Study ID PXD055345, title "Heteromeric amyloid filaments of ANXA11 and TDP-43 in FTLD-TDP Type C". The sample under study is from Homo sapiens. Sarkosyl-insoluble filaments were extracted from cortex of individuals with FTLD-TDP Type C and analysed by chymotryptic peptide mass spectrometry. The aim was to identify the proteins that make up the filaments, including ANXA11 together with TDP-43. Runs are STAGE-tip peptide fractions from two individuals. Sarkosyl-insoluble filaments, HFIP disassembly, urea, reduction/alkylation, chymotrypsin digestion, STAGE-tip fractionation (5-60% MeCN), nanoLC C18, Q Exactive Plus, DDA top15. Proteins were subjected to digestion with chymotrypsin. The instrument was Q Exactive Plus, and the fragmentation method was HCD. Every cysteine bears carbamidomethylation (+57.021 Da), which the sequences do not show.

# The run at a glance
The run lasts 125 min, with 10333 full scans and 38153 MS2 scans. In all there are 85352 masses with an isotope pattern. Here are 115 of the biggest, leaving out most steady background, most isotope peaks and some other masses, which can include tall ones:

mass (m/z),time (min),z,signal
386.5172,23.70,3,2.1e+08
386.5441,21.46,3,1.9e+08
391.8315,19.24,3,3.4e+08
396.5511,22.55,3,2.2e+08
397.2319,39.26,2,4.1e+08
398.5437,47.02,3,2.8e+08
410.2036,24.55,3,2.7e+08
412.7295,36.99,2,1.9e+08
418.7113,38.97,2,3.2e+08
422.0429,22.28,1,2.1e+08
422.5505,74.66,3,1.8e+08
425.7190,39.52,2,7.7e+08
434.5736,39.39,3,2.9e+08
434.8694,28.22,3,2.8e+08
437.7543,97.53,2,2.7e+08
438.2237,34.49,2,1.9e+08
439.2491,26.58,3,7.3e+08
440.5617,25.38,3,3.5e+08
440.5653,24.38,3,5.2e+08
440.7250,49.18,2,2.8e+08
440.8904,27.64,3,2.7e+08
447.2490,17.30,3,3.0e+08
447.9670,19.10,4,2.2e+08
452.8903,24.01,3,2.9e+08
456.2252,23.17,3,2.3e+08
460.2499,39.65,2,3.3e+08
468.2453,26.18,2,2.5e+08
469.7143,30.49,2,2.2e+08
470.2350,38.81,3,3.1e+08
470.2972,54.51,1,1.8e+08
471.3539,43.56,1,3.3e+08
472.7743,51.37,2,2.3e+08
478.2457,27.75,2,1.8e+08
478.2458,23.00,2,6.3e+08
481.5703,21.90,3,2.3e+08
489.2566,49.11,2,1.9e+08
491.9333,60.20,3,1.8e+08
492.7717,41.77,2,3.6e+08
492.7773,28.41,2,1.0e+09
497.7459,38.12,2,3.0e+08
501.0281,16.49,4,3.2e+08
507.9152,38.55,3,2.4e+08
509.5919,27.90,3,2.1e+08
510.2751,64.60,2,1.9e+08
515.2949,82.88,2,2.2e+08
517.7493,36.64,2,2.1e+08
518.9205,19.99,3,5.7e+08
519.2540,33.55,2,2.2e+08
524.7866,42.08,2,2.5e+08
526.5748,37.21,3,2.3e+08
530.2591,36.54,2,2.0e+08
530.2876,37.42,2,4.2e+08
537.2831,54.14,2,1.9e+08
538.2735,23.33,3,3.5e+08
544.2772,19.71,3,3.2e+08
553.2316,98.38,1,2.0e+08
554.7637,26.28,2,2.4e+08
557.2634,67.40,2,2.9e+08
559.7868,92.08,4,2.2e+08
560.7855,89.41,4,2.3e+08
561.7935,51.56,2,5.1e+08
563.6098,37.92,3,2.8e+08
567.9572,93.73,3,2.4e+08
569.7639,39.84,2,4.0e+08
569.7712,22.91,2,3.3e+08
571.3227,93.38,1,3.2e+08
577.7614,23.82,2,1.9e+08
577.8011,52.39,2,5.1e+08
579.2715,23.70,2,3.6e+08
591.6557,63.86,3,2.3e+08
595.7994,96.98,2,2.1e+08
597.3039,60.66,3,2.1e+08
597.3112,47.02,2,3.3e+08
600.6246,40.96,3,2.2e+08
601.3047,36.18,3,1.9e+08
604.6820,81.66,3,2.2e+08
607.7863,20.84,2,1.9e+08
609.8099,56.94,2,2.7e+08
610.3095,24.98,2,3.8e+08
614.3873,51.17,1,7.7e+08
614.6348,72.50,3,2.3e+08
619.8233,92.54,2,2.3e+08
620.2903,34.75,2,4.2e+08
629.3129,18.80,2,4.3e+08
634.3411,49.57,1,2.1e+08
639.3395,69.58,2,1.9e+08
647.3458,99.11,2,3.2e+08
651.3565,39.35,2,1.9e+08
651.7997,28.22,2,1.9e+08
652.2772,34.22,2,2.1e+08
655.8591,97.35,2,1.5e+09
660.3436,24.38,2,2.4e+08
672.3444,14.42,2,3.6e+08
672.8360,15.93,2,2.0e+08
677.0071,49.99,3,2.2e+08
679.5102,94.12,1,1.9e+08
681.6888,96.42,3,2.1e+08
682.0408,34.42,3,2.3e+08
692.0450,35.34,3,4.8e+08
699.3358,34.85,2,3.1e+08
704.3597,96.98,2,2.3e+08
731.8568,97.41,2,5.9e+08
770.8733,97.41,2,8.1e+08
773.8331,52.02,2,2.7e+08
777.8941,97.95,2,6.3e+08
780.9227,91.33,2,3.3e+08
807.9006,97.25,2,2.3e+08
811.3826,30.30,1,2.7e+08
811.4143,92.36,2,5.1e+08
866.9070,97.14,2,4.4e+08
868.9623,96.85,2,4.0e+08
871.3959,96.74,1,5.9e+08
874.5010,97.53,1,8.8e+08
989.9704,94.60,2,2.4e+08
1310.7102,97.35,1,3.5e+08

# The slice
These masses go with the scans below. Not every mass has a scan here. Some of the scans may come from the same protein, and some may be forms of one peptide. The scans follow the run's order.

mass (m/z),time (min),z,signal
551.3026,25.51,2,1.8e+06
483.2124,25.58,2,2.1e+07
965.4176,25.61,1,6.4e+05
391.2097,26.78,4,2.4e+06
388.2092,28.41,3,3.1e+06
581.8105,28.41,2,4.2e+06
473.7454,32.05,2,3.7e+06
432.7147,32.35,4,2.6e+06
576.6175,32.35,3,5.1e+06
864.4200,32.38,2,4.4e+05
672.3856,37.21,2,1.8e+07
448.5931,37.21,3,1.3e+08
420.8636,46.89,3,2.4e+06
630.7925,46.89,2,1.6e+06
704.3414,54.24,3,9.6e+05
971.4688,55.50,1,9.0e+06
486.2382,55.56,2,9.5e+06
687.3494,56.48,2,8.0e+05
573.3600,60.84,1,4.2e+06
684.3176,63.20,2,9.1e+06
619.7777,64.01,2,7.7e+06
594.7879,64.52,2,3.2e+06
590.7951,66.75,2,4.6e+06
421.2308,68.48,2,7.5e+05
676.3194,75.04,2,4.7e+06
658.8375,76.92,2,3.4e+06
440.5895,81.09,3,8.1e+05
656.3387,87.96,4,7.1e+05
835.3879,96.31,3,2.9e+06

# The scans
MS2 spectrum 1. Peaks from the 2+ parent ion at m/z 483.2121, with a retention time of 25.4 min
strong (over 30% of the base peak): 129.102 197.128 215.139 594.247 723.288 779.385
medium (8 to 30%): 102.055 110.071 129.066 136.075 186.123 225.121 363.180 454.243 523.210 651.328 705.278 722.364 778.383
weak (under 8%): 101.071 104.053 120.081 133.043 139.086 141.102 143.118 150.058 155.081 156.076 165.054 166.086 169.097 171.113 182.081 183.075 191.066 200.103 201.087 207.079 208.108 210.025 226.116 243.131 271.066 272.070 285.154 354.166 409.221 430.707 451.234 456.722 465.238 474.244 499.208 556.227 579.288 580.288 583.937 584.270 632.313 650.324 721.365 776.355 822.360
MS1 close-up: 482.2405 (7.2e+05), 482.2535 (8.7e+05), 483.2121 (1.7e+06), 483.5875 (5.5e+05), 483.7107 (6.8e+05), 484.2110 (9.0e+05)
Interpretation: EIEACRGM
P(correct): 0.99
Source protein: Neurofilament light polypeptide (NEFL, P07196)
Peak assignments: 102.055 (a1), 104.053 (Imm-M), 133.043 (Imm-C(cam)), 150.058 (y1), 207.079 (y2), 215.139 (a2), 225.121 (b2-H2O), 243.131 (b2), 354.166 (b3-H2O), 363.180 (y3), 523.210 (y4), 594.247 (y5), 705.278 (y6-H2O), 723.288 (y6)

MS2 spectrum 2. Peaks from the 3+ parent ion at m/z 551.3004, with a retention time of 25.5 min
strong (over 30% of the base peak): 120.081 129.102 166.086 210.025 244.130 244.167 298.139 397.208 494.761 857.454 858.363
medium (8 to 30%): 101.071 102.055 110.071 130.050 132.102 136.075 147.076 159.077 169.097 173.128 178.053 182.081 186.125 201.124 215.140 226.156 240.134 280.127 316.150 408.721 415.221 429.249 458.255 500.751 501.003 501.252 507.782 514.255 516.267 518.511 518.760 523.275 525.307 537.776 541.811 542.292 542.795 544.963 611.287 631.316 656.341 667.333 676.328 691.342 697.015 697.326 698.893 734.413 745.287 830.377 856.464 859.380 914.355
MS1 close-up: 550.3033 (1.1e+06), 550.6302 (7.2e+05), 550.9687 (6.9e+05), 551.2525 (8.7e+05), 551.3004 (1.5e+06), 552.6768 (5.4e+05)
Interpretation: unassigned

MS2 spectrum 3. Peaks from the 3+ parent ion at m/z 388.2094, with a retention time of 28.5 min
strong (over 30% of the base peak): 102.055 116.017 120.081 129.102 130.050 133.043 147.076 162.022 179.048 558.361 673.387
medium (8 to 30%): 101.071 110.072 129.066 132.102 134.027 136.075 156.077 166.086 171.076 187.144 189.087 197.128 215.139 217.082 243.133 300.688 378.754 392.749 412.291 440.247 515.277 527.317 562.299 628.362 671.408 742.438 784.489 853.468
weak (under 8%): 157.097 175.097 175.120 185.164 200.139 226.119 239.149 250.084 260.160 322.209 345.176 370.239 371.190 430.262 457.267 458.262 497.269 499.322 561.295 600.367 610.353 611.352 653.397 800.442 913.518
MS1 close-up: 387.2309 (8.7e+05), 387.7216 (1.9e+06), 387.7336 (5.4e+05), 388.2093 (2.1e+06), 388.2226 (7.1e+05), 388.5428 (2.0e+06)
Interpretation: KAKTLEIEAC
P(correct): 0.99
Source protein: Neurofilament light polypeptide (NEFL, P07196)
Peak assignments: 102.055 (Imm-E), 133.043 (Imm-C(cam)), 179.048 (y1), 200.139 (b2), 250.084 (y2), 392.749 (b7²⁺), 457.267 (b8²⁺), 653.397 (b6-H2O), 671.408 (b6), 784.489 (b7)

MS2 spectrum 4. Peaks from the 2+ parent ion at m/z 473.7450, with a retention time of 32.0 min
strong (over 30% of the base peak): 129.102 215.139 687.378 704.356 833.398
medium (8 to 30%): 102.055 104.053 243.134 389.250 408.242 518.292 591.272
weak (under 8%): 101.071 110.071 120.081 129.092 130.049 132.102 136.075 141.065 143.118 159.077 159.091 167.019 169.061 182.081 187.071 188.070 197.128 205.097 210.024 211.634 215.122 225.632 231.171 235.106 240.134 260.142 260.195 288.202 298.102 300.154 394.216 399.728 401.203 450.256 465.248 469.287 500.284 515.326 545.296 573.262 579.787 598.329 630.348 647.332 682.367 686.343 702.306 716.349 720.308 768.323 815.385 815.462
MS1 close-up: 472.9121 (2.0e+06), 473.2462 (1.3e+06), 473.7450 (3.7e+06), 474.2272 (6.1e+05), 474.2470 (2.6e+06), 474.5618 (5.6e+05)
Interpretation: LEGEETRL
P(correct): 0.99
Source protein: Neurofilament light polypeptide (NEFL, P07196)
Peak assignments: 102.055 (Imm-E), 132.102 (y1), 159.077 (internal EG-CO), 169.061 (internal EG-H2O), 187.071 (internal EG), 215.139 (a2), 243.134 (b2), 288.202 (y2), 300.154 (b3), 389.250 (y3), 500.284 (y4-H2O), 518.292 (y4), 647.332 (y5), 686.343 (y6-H2O), 704.356 (y6), 815.385 (b7), 833.398 (y7)

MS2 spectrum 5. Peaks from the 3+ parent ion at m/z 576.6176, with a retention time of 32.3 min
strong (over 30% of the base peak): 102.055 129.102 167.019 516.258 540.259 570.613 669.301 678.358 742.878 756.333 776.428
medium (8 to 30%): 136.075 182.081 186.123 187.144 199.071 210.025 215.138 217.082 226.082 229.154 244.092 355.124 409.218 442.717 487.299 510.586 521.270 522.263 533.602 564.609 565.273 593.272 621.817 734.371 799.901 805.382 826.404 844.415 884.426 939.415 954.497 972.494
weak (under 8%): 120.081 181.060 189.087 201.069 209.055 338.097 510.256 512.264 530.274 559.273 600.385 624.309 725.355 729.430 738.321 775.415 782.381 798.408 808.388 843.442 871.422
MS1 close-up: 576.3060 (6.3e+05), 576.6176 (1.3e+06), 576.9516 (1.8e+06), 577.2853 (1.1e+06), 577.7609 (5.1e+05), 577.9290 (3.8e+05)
Interpretation: ENELRTTKSEMARY
P(correct): 0.99
Source protein: Neurofilament light polypeptide (NEFL, P07196)
Peak assignments: 102.055 (a1), 136.075 (Imm-Y), 182.081 (y1), 189.087 (internal SE-CO), 199.071 (internal SE-H2O), 217.082 (internal SE), 226.082 (b2-H2O), 244.092 (b2), 355.124 (b3-H2O), 409.218 (y3), 442.717 (y7²⁺), 487.299 (internal RTTK), 521.270 (b9-H2O²⁺), 530.274 (b9²⁺), 533.602 (y13³⁺), 540.259 (y4), 570.613 (prec-H2O³⁺), 621.817 (y10²⁺), 624.309 (b5-H2O), 669.301 (y5), 678.358 (y11²⁺), 725.355 (b6-H2O), 734.371 (y12-NH3²⁺), 738.321 (y6-H2O), 742.878 (y12²⁺), 756.333 (y6), 799.901 (y13²⁺), 826.404 (b7-H2O), 844.415 (b7), 884.426 (y7), 954.497 (b8-H2O)

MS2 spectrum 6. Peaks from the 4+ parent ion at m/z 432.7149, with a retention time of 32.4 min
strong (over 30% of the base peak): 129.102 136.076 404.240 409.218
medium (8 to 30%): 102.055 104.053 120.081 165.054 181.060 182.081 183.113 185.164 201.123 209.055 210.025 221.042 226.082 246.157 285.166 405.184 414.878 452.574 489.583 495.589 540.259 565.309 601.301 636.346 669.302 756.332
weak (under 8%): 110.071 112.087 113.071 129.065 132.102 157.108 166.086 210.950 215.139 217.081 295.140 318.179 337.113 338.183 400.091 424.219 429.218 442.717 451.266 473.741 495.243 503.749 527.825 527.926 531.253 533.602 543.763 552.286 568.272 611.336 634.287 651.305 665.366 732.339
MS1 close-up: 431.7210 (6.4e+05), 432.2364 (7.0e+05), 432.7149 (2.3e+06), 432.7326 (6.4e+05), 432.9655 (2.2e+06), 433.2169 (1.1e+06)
Same neutral mass as scan 5, in a different charge state and at about the same time. Recurring here: scan 5's y1, y3, y4, y5, y6, y7²⁺ and y13³⁺.
Interpretation: ENELRTTKSEMARY
P(correct): 0.99
Source protein: Neurofilament light polypeptide (NEFL, P07196)
Peak assignments: 102.055 (a1), 104.053 (Imm-M), 112.087 (Imm-R-NH3), 136.076 (Imm-Y), 182.081 (y1), 226.082 (b2-H2O), 338.183 (y2), 409.218 (y3), 414.878 (y10³⁺), 442.717 (y7²⁺), 452.574 (y11³⁺), 495.589 (y12³⁺), 533.602 (y13³⁺), 540.259 (y4), 543.763 (y9²⁺), 669.302 (y5), 756.332 (y6)

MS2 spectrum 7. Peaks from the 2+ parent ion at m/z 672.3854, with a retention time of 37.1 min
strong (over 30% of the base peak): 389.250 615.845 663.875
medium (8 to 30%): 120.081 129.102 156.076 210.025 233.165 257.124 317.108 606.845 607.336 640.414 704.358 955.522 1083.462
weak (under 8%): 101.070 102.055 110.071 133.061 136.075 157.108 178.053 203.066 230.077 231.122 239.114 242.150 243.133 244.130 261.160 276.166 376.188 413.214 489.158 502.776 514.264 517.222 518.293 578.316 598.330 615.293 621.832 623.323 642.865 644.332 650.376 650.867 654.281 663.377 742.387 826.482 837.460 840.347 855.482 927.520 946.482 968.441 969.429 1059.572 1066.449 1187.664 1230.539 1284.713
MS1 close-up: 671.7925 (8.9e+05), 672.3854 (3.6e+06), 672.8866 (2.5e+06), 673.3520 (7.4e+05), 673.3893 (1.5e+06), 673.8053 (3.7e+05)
Compared with scan 4, the neutral mass is about 397.28 Da heavier. Recurring here: scan 4's y3, y4 and y6. Shifted by that mass: scan 4's b2 to 640.414 (b5 here).
Interpretation: RKLLEGEETRL
P(correct): 0.99
Source protein: Neurofilament light polypeptide (NEFL, P07196)
Peak assignments: 102.055 (Imm-E), 389.250 (y3), 518.293 (y4), 598.330 (b10-NH3²⁺), 606.845 (b10²⁺), 640.414 (b5), 663.377 (prec-H2O²⁺), 663.875 (prec-NH3²⁺), 704.358 (y6), 826.482 (b7), 927.520 (a8), 946.482 (y8), 955.522 (b8), 1059.572 (y9), 1187.664 (y10)

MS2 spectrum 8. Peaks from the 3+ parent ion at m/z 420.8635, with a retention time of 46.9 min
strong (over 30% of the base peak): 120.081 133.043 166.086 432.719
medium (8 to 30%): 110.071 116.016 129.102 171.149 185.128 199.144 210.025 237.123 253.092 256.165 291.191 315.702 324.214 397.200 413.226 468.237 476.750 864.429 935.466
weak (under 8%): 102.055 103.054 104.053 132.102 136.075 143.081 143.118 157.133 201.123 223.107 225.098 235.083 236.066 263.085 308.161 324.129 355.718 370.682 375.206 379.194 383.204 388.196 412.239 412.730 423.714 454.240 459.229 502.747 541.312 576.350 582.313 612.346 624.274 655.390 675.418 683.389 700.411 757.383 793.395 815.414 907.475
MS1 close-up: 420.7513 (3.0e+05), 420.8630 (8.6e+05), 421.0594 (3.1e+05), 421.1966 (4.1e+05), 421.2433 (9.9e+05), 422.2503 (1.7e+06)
Interpretation: DHAARIEAACF
P(correct): 0.99
Source protein: Isocitrate dehydrogenase [NAD] subunit alpha, mitochondrial (IDH3A, P50213)
Peak assignments: 102.055 (Imm-E), 110.071 (Imm-H), 120.081 (Imm-F), 133.043 (Imm-C(cam)), 143.081 (internal AA), 166.086 (y1), 225.098 (a2), 235.083 (b2-H2O), 253.092 (b2), 324.129 (b3), 388.196 (b7-H2O²⁺), 397.200 (b7²⁺), 423.714 (b8-H2O²⁺), 432.719 (b8²⁺), 459.229 (b9-H2O²⁺), 468.237 (b9²⁺), 793.395 (b7), 864.429 (b8), 907.475 (a9), 935.466 (b9)

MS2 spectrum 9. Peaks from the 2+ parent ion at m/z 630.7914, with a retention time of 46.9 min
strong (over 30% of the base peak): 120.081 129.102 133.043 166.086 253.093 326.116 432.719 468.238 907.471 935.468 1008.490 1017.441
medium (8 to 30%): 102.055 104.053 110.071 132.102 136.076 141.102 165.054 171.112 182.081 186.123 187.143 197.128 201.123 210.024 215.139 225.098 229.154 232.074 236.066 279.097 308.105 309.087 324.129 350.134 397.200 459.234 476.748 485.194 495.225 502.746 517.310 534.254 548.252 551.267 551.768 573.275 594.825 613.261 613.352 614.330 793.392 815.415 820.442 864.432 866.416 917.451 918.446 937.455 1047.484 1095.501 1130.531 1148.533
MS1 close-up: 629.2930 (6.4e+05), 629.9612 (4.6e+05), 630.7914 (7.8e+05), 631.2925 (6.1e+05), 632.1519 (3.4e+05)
The same neutral mass as scan 8, at another charge and at about the same time. Shared peaks include scan 8's b3, b7, b7²⁺, b8, b8²⁺, b9, b9²⁺ and y1.
Interpretation: DHAARIEAACF
P(correct): 0.99
Source protein: Isocitrate dehydrogenase [NAD] subunit alpha, mitochondrial (IDH3A, P50213)
Peak assignments: 102.055 (Imm-E), 110.071 (Imm-H), 120.081 (Imm-F), 133.043 (Imm-C(cam)), 166.086 (y1), 225.098 (a2), 232.074 (internal AC), 253.093 (b2), 308.105 (y2-H2O), 324.129 (b3), 326.116 (y2), 397.200 (b7²⁺), 432.719 (b8²⁺), 459.234 (b9-H2O²⁺), 468.238 (b9²⁺), 548.252 (b10²⁺), 551.267 (b5), 573.275 (y10²⁺), 793.392 (b7), 864.432 (b8), 866.416 (y7), 907.471 (a9), 917.451 (b9-H2O), 918.446 (b9-NH3), 935.468 (b9), 937.455 (y8), 1008.490 (y9), 1095.501 (b10)

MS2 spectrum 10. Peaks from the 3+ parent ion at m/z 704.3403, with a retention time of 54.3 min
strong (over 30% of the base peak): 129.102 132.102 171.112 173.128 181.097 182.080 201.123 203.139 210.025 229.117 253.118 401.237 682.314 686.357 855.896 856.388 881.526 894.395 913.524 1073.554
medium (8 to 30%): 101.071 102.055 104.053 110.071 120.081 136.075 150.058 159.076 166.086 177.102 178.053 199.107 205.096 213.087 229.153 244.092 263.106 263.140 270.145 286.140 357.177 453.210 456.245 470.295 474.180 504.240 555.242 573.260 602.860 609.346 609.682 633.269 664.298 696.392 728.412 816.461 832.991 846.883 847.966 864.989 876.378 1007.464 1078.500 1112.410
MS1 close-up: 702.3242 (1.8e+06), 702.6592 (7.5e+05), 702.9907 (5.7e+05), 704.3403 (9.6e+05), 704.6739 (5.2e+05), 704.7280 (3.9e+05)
Interpretation: ESVHGTAPDIAGKDM[Oxidation]ANPTAL
P(correct): 0.90
Source protein: Isocitrate dehydrogenase [NAD] subunit alpha, mitochondrial (IDH3A, P50213)
Peak assignments: 102.055 (a1), 104.053 (Imm-M), 110.071 (Imm-H), 132.102 (y1), 203.139 (y2), 270.145 (internal TAP), 357.177 (internal DIAG), 401.237 (y4), 453.210 (b4), 504.240 (b10²⁺), 664.298 (b7-H2O), 682.314 (b7), 846.883 (b17-H2O²⁺), 855.896 (b17²⁺), 876.378 (b9-H2O), 894.395 (b9), 1007.464 (b10), 1078.500 (b11)

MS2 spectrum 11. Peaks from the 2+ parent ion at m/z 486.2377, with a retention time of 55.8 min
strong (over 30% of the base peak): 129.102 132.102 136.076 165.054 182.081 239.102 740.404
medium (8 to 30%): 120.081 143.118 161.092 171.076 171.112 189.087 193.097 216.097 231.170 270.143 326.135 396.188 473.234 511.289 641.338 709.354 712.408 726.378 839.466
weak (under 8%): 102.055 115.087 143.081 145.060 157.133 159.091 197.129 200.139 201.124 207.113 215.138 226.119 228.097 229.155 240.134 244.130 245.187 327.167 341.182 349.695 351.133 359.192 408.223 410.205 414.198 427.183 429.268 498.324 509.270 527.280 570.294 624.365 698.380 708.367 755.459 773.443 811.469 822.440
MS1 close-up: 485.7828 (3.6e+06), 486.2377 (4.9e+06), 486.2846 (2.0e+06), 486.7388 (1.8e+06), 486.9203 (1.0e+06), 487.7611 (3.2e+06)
Interpretation: TSVGSITSGY
P(correct): 0.99
Source protein: Neurofilament light polypeptide (NEFL, P07196)
Peak assignments: 136.076 (Imm-Y), 161.092 (a2), 171.076 (b2-H2O), 182.081 (y1), 189.087 (b2), 226.119 (internal SVG-H2O), 239.102 (y2), 244.130 (internal SVG), 270.143 (b3-H2O), 326.135 (y3), 327.167 (b4-H2O), 359.192 (internal GSIT), 414.198 (b5-H2O), 427.183 (y4), 527.280 (b6-H2O)

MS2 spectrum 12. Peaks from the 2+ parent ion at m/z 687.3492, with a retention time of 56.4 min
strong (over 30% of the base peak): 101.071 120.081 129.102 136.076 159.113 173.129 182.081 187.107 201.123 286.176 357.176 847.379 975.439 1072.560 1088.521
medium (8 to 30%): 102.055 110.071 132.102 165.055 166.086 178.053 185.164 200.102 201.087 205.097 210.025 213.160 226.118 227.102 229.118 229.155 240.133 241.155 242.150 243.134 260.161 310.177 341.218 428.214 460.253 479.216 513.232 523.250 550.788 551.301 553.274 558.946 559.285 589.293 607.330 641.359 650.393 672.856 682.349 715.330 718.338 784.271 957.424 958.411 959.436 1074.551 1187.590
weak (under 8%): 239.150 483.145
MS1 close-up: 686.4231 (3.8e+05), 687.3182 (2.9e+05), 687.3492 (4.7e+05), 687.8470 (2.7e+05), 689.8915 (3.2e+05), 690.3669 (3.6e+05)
Interpretation: SVVLQEEEGRDL
P(correct): 0.99
Source protein: Myotubularin-related protein 10 (MTMR10, Q9NXD2)
Peak assignments: 101.071 (Imm-Q), 102.055 (Imm-E), 132.102 (y1), 159.113 (a2), 187.107 (b2), 229.118 (y2-H2O), 286.176 (b3), 341.218 (internal VLQ), 460.253 (y4), 479.216 (y8-H2O²⁺), 589.293 (y5), 718.338 (y6), 847.379 (y7), 957.424 (y8-H2O), 958.411 (y8-NH3), 975.439 (y8), 1088.521 (y9), 1187.590 (y10)

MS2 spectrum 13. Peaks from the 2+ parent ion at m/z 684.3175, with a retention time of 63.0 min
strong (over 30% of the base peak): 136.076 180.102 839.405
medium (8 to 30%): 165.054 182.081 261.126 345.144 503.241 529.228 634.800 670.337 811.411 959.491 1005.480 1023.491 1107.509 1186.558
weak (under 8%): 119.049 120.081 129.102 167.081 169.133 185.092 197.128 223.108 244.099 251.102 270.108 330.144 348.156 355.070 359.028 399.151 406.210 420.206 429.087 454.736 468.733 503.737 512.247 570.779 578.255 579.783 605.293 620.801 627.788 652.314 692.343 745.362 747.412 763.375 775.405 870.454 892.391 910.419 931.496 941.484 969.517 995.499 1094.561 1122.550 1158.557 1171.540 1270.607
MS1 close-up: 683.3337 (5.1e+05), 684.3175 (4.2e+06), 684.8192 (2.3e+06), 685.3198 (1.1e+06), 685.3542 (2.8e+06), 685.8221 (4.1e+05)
Interpretation: LM[Oxidation]STRSFPSYY
P(correct): 0.99
Source protein: Neurofilament light polypeptide (NEFL, P07196)
Peak assignments: 120.081 (Imm-F), 136.076 (Imm-Y), 167.081 (internal PS-H2O), 182.081 (y1), 185.092 (internal PS), 197.128 (b2-CH4SO), 223.108 (internal SY-CO), 251.102 (internal SY), 261.126 (b2), 330.144 (b3-H2O), 345.144 (y2), 348.156 (b3), 420.206 (b7²⁺), 468.733 (b8²⁺), 503.241 (b9-H2O²⁺), 503.737 (b9-NH3²⁺), 512.247 (b9²⁺), 529.228 (y4), 652.314 (prec-CH4SO²⁺), 692.343 (b6), 775.405 (b7-CH4SO), 811.411 (a7), 839.405 (b7), 959.491 (b9-CH4SO), 995.499 (a9), 1005.480 (b9-H2O), 1023.491 (b9), 1107.509 (y9), 1122.550 (b10-CH4SO), 1158.557 (a10), 1186.558 (b10)

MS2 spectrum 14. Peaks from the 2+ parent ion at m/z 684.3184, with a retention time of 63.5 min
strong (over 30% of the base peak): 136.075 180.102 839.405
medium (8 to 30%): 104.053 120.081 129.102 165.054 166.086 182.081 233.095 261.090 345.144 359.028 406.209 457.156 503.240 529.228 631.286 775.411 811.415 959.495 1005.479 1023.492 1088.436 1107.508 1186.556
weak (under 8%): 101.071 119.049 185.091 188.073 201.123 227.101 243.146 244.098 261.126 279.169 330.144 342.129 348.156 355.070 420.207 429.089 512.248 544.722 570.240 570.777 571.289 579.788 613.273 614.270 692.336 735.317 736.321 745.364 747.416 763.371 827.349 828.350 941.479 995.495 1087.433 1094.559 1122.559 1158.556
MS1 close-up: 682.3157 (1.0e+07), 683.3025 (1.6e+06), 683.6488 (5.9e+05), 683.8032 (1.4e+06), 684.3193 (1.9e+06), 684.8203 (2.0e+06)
Same precursor as scan 13. The peaks in common include that scan's b7²⁺, b9, b9²⁺, b10, y1, y2, y4 and y9.
Interpretation: LM[Oxidation]STRSFPSYY
P(correct): 0.99
Source protein: Neurofilament light polypeptide (NEFL, P07196)
Peak assignments: 104.053 (Imm-M), 120.081 (Imm-F), 136.075 (Imm-Y), 182.081 (y1), 185.091 (internal PS), 261.126 (b2), 330.144 (b3-H2O), 345.144 (y2), 348.156 (b3), 420.207 (b7²⁺), 503.240 (b9-H2O²⁺), 512.248 (b9²⁺), 529.228 (y4), 692.336 (b6), 775.411 (b7-CH4SO), 811.415 (a7), 839.405 (b7), 959.495 (b9-CH4SO), 995.495 (a9), 1005.479 (b9-H2O), 1023.492 (b9), 1107.508 (y9), 1122.559 (b10-CH4SO), 1158.556 (a10), 1186.556 (b10)

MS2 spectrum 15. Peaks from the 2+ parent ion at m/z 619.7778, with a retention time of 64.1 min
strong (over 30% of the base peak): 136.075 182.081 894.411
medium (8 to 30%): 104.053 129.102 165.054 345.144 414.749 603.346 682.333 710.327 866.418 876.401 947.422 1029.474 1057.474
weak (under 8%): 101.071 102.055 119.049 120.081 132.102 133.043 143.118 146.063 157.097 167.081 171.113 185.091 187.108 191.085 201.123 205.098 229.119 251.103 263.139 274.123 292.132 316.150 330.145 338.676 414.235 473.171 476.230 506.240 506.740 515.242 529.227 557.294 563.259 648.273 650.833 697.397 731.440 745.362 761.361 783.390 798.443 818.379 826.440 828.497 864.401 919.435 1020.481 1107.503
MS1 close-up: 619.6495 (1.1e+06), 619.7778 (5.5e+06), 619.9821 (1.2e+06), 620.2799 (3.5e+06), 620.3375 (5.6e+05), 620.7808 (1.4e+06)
Compared with scan 13, this peptide measures about 129.08 Da lighter. Shared peaks include that scan's y1, y2, y4 and y9. Shifted by that mass: scan 13's b6 to 563.259 (b5 here), b7 to 710.327 (b6 here), b9 to 894.411 (b8 here), b10 to 1057.474 (b9 here).
Interpretation: MSTRSFPSYY
P(correct): 0.99
Source protein: Neurofilament light polypeptide (NEFL, P07196)
Peak assignments: 104.053 (Imm-M), 120.081 (Imm-F), 136.075 (Imm-Y), 157.097 (internal PS-CO), 167.081 (internal PS-H2O), 182.081 (y1), 185.091 (internal PS), 191.085 (a2), 251.103 (internal SY), 292.132 (a3), 345.144 (y2), 476.230 (b4), 529.227 (y4), 563.259 (b5), 682.333 (a6), 710.327 (b6), 866.418 (a8), 876.401 (b8-H2O), 894.411 (b8), 919.435 (y7), 1020.481 (y8), 1029.474 (a9), 1057.474 (b9), 1107.503 (y9)

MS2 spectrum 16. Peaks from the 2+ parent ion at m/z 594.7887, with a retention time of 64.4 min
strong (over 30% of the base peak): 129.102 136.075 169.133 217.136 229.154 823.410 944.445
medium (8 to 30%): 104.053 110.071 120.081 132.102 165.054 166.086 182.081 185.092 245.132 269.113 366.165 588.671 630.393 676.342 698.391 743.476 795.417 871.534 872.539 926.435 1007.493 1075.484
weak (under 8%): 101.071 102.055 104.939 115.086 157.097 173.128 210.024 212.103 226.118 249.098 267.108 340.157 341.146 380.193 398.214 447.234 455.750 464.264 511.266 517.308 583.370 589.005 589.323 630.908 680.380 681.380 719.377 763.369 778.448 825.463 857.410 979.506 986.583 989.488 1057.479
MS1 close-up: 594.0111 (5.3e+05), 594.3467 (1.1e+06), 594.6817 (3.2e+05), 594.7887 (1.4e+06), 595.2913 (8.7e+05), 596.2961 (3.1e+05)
Interpretation: LMSTRSFPSY
P(correct): 0.99
Source protein: Neurofilament light polypeptide (NEFL, P07196)
Peak assignments: 104.053 (Imm-M), 120.081 (Imm-F), 136.075 (Imm-Y), 157.097 (internal PS-CO), 182.081 (y1), 185.092 (internal PS), 217.136 (a2), 245.132 (b2), 269.113 (y2), 366.165 (y3), 676.342 (b6), 795.417 (a7), 823.410 (b7), 857.410 (y7), 926.435 (y8-H2O), 944.445 (y8), 979.506 (a9), 989.488 (b9-H2O), 1007.493 (b9), 1057.479 (y9-H2O), 1075.484 (y9)

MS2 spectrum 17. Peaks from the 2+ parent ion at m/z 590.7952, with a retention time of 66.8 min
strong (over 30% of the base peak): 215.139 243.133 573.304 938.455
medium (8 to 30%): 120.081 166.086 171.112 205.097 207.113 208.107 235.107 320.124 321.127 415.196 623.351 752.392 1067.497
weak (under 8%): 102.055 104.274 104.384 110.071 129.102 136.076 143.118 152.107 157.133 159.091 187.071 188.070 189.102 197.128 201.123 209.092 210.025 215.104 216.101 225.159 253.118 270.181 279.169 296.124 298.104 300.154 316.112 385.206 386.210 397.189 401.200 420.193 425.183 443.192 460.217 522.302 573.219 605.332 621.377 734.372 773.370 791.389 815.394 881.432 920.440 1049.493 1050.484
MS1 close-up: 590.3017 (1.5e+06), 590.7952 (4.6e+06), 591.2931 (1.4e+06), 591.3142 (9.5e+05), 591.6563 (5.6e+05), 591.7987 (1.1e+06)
Against scan 4, the neutral mass is about 234.10 Da heavier. Shared peaks include that scan's b2, b3 and b7. Shifted by that mass: that scan's y2 to 522.302 (y4 here), y3 to 623.351 (y5 here), y4 to 752.392 (y6 here), y5 to 881.432 (y7 here), y6 to 938.455 (y8 here).
Interpretation: LEGEETRLSF
P(correct): 0.99
Source protein: Neurofilament light polypeptide (NEFL, P07196)
Peak assignments: 102.055 (Imm-E), 120.081 (Imm-F), 166.086 (y1), 187.071 (internal EG), 201.123 (internal LS), 215.139 (a2), 235.107 (y2-H2O), 243.133 (b2), 253.118 (y2), 298.104 (internal EGE-H2O), 300.154 (b3), 316.112 (internal EGE), 522.302 (y4), 623.351 (y5), 752.392 (y6), 815.394 (b7), 881.432 (y7), 920.440 (y8-H2O), 938.455 (y8), 1049.493 (y9-H2O), 1067.497 (y9)

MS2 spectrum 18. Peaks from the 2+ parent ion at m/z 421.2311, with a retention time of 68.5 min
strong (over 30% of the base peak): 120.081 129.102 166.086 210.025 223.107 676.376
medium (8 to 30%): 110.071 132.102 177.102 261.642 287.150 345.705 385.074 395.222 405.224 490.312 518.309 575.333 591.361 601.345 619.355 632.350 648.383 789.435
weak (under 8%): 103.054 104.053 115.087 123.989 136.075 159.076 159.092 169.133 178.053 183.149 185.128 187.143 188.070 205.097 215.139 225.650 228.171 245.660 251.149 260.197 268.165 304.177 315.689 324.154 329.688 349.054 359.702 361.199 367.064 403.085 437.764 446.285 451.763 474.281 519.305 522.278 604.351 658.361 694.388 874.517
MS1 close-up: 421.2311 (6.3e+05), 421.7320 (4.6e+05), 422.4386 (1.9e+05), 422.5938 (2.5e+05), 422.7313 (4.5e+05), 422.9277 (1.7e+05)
Interpretation: FRTITGF
P(correct): 0.99
Source protein: Myotubularin-related protein 10 (MTMR10, Q9NXD2)
Peak assignments: 120.081 (Imm-F), 159.076 (internal TG), 166.086 (y1), 187.143 (internal TI-CO), 205.097 (y2-H2O), 215.139 (internal TI), 223.107 (y2), 287.150 (b2-NH3), 304.177 (b2), 324.154 (y3), 329.688 (b6-H2O²⁺), 405.224 (b3), 490.312 (a4), 518.309 (b4), 591.361 (a5), 601.345 (b5-H2O), 619.355 (b5), 648.383 (a6), 658.361 (b6-H2O), 676.376 (b6), 694.388 (y6)

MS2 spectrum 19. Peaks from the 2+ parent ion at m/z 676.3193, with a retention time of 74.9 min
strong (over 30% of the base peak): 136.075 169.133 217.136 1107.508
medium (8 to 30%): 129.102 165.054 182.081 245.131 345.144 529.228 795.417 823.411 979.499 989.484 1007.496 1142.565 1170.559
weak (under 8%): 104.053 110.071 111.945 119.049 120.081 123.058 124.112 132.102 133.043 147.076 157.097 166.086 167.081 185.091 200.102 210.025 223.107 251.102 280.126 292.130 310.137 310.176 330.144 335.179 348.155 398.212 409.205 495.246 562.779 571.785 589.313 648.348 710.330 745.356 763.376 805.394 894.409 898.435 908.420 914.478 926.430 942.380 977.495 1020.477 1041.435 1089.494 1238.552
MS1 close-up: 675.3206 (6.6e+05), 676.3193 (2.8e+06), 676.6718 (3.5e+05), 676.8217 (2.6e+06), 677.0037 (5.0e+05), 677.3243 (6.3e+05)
Against scan 13, this peptide measures about 16.00 Da lighter. Recurring here: that scan's y1, y2, y4 and y9. Shifted by that mass: scan 13's b2 to 245.131, b7 to 823.411, b9 to 1007.496, b10 to 1170.559.
Interpretation: LMSTRSFPSYY
P(correct): 0.99
Source protein: Neurofilament light polypeptide (NEFL, P07196)
Peak assignments: 104.053 (Imm-M), 120.081 (Imm-F), 136.075 (Imm-Y), 157.097 (internal PS-CO), 167.081 (internal PS-H2O), 182.081 (y1), 185.091 (internal PS), 217.136 (a2), 223.107 (internal SY-CO), 245.131 (b2), 251.102 (internal SY), 330.144 (internal PSY-H2O), 345.144 (y2), 348.155 (internal PSY), 495.246 (b9-H2O²⁺), 529.228 (y4), 589.313 (b5), 795.417 (a7), 805.394 (b7-H2O), 823.411 (b7), 979.499 (a9), 989.484 (b9-H2O), 1007.496 (b9), 1020.477 (y8), 1089.494 (y9-H2O), 1107.508 (y9), 1142.565 (a10), 1170.559 (b10), 1238.552 (y10)

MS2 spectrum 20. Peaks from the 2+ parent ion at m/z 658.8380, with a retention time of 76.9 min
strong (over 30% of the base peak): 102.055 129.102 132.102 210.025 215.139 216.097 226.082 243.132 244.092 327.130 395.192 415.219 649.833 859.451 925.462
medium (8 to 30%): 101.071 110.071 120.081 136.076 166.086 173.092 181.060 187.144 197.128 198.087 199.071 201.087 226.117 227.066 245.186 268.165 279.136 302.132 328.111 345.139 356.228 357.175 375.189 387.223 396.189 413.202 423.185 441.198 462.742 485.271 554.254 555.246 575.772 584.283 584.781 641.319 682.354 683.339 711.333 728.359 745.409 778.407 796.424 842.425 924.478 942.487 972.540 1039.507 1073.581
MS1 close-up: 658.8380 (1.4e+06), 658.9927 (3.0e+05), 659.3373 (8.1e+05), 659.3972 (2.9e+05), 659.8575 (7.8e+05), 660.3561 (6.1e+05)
Interpretation: QDTINKLENEL
P(correct): 0.99
Source protein: Neurofilament light polypeptide (NEFL, P07196)
Peak assignments: 101.071 (a1), 102.055 (Imm-E), 132.102 (y1), 187.144 (internal TI-CO), 197.128 (internal TI-H2O), 215.139 (internal TI), 216.097 (a2), 226.082 (b2-H2O), 227.066 (b2-NH3), 243.132 (y2-H2O), 244.092 (b2), 327.130 (b3-H2O), 328.111 (b3-NH3), 345.139 (b3), 356.228 (internal INK), 357.175 (y3-H2O), 375.189 (y3), 441.198 (b4-NH3), 462.742 (b8-H2O²⁺), 485.271 (internal NKLE), 554.254 (b5-H2O), 555.246 (b5-NH3), 584.283 (b10-H2O²⁺), 584.781 (b10-NH3²⁺), 649.833 (prec-H2O²⁺), 682.354 (b6-H2O), 683.339 (b6-NH3), 745.409 (y6), 796.424 (b7-NH3), 842.425 (y7-NH3), 859.451 (y7), 924.478 (b8-H2O), 925.462 (b8-NH3), 942.487 (b8), 972.540 (y8), 1039.507 (b9-NH3), 1073.581 (y9)

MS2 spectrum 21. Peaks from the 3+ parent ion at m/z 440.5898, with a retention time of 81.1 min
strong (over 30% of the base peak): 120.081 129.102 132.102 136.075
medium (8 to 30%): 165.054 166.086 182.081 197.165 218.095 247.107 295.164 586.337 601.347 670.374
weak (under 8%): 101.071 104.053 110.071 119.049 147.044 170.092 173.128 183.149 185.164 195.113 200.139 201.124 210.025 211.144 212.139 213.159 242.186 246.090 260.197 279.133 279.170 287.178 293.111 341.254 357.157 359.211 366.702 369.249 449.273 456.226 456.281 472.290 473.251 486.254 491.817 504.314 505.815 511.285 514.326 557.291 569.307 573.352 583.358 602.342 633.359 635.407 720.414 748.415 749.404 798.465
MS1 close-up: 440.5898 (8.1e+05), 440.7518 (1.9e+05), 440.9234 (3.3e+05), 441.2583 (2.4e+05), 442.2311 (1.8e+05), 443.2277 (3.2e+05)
Interpretation: KIEDAIKVLQY
P(correct): 0.99
Source protein: Diphosphoinositol polyphosphate phosphohydrolase 1 (NUDT3, O95989)
Peak assignments: 101.071 (Imm-Q), 136.075 (Imm-Y), 182.081 (y1), 242.186 (b2), 293.111 (y2-NH3), 341.254 (internal IKV), 449.273 (b8²⁺), 486.254 (b4), 505.815 (b9²⁺), 557.291 (b5), 633.359 (y5-NH3), 670.374 (b6), 798.465 (b7)
Probably co-isolated: NMKVLYL (2+, m/z 440.75): 132.102 (y1), 246.090 (b2), 295.164 (y2), 473.251 (b4), 586.337 (b5), 635.407 (y5), 749.404 (b6)

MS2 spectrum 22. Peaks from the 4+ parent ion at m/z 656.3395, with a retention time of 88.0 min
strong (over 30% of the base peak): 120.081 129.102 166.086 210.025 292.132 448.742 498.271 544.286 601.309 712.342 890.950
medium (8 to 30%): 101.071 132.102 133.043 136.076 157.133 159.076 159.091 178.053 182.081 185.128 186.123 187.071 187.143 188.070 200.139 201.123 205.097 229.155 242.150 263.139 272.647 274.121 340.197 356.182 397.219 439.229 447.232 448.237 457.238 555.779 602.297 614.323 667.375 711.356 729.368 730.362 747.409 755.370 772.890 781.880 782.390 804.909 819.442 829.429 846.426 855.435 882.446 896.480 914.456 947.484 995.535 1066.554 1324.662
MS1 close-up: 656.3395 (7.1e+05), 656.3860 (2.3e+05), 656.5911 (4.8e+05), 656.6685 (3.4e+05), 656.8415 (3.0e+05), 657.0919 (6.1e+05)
Interpretation: DAAKAPIQWEERNVTAIQGPGGKW
P(correct): 0.99
Source protein: Isocitrate dehydrogenase [NAD] subunit alpha, mitochondrial (IDH3A, P50213)
Peak assignments: 101.071 (Imm-Q), 159.076 (a2), 159.091 (Imm-W), 187.071 (b2), 205.097 (y1), 272.647 (y5²⁺), 340.197 (internal PGGK), 439.229 (b5-H2O), 447.232 (y4), 457.238 (b5), 544.286 (y5), 555.779 (b10²⁺), 601.309 (y6), 614.323 (y12²⁺), 667.375 (b7), 712.342 (y7-NH3), 729.368 (y7), 755.370 (b13²⁺), 804.909 (b14²⁺), 846.426 (b15-H2O²⁺), 855.435 (b15²⁺), 882.446 (b16-NH3²⁺), 890.950 (b16²⁺), 914.456 (y16²⁺), 947.484 (b17²⁺)

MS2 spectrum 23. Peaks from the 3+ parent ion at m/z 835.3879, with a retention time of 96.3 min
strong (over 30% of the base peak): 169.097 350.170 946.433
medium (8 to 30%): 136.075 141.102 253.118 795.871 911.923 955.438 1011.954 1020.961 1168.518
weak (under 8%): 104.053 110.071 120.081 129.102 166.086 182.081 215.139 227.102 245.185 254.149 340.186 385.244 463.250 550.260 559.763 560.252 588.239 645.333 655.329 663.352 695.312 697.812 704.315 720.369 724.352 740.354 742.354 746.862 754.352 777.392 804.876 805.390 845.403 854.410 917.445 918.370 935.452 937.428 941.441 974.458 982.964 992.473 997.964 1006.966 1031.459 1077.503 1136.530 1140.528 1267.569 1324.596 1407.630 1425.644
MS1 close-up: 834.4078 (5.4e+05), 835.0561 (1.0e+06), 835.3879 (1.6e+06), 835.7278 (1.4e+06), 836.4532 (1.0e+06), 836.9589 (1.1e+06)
Interpretation: no reliable match

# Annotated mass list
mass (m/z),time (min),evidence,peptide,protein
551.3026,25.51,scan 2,unknown,-
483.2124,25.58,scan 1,EIEACRGM,NEFL
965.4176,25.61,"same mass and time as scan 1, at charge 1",EIEACRGM,NEFL
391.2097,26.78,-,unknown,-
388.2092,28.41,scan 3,KAKTLEIEAC,NEFL
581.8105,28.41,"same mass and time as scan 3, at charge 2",KAKTLEIEAC,NEFL
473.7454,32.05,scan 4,LEGEETRL,NEFL
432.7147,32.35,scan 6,ENELRTTKSEMARY,NEFL
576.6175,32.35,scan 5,ENELRTTKSEMARY,NEFL
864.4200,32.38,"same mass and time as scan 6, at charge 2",ENELRTTKSEMARY,NEFL
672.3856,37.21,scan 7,RKLLEGEETRL,NEFL
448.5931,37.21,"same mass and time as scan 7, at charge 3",RKLLEGEETRL,NEFL
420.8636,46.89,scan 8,DHAARIEAACF,IDH3A
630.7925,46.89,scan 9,DHAARIEAACF,IDH3A
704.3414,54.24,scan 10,ESVHGTAPDIAGKDM[Oxidation]ANPTAL,IDH3A
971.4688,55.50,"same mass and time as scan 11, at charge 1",TSVGSITSGY,NEFL
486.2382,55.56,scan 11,TSVGSITSGY,NEFL
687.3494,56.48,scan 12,SVVLQEEEGRDL,MTMR10
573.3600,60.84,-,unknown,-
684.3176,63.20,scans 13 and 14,LM[Oxidation]STRSFPSYY,NEFL
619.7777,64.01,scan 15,MSTRSFPSYY,NEFL
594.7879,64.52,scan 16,LMSTRSFPSY,NEFL
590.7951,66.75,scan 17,LEGEETRLSF,NEFL
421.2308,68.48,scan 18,FRTITGF,MTMR10
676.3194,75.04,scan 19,LMSTRSFPSYY,NEFL
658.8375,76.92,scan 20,QDTINKLENEL,NEFL
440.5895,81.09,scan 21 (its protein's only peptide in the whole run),KIEDAIKVLQY,NUDT3 (rests on one peptide)
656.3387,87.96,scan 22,DAAKAPIQWEERNVTAIQGPGGKW,IDH3A
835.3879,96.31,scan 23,unknown,-

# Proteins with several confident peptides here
- Scans 1, 3, 4, 5, 6, 7, 11, 13, 14, 15, 16, 17, 19 and 20: 11 peptides of Neurofilament light polypeptide (NEFL, P07196). These scans cover residues 313-325, 348-368, 390-412 and 433-443 of its 543 residues.
- Scans 8, 9, 10 and 22: 3 peptides of Isocitrate dehydrogenase [NAD] subunit alpha, mitochondrial (IDH3A, P50213). These scans cover residues 55-78, 287-307 and 322-332 of its 366 residues.
- Scans 12 and 18: 2 peptides of Myotubularin-related protein 10 (MTMR10, Q9NXD2). These scans cover residues 398-409 and 425-431 of its 777 residues.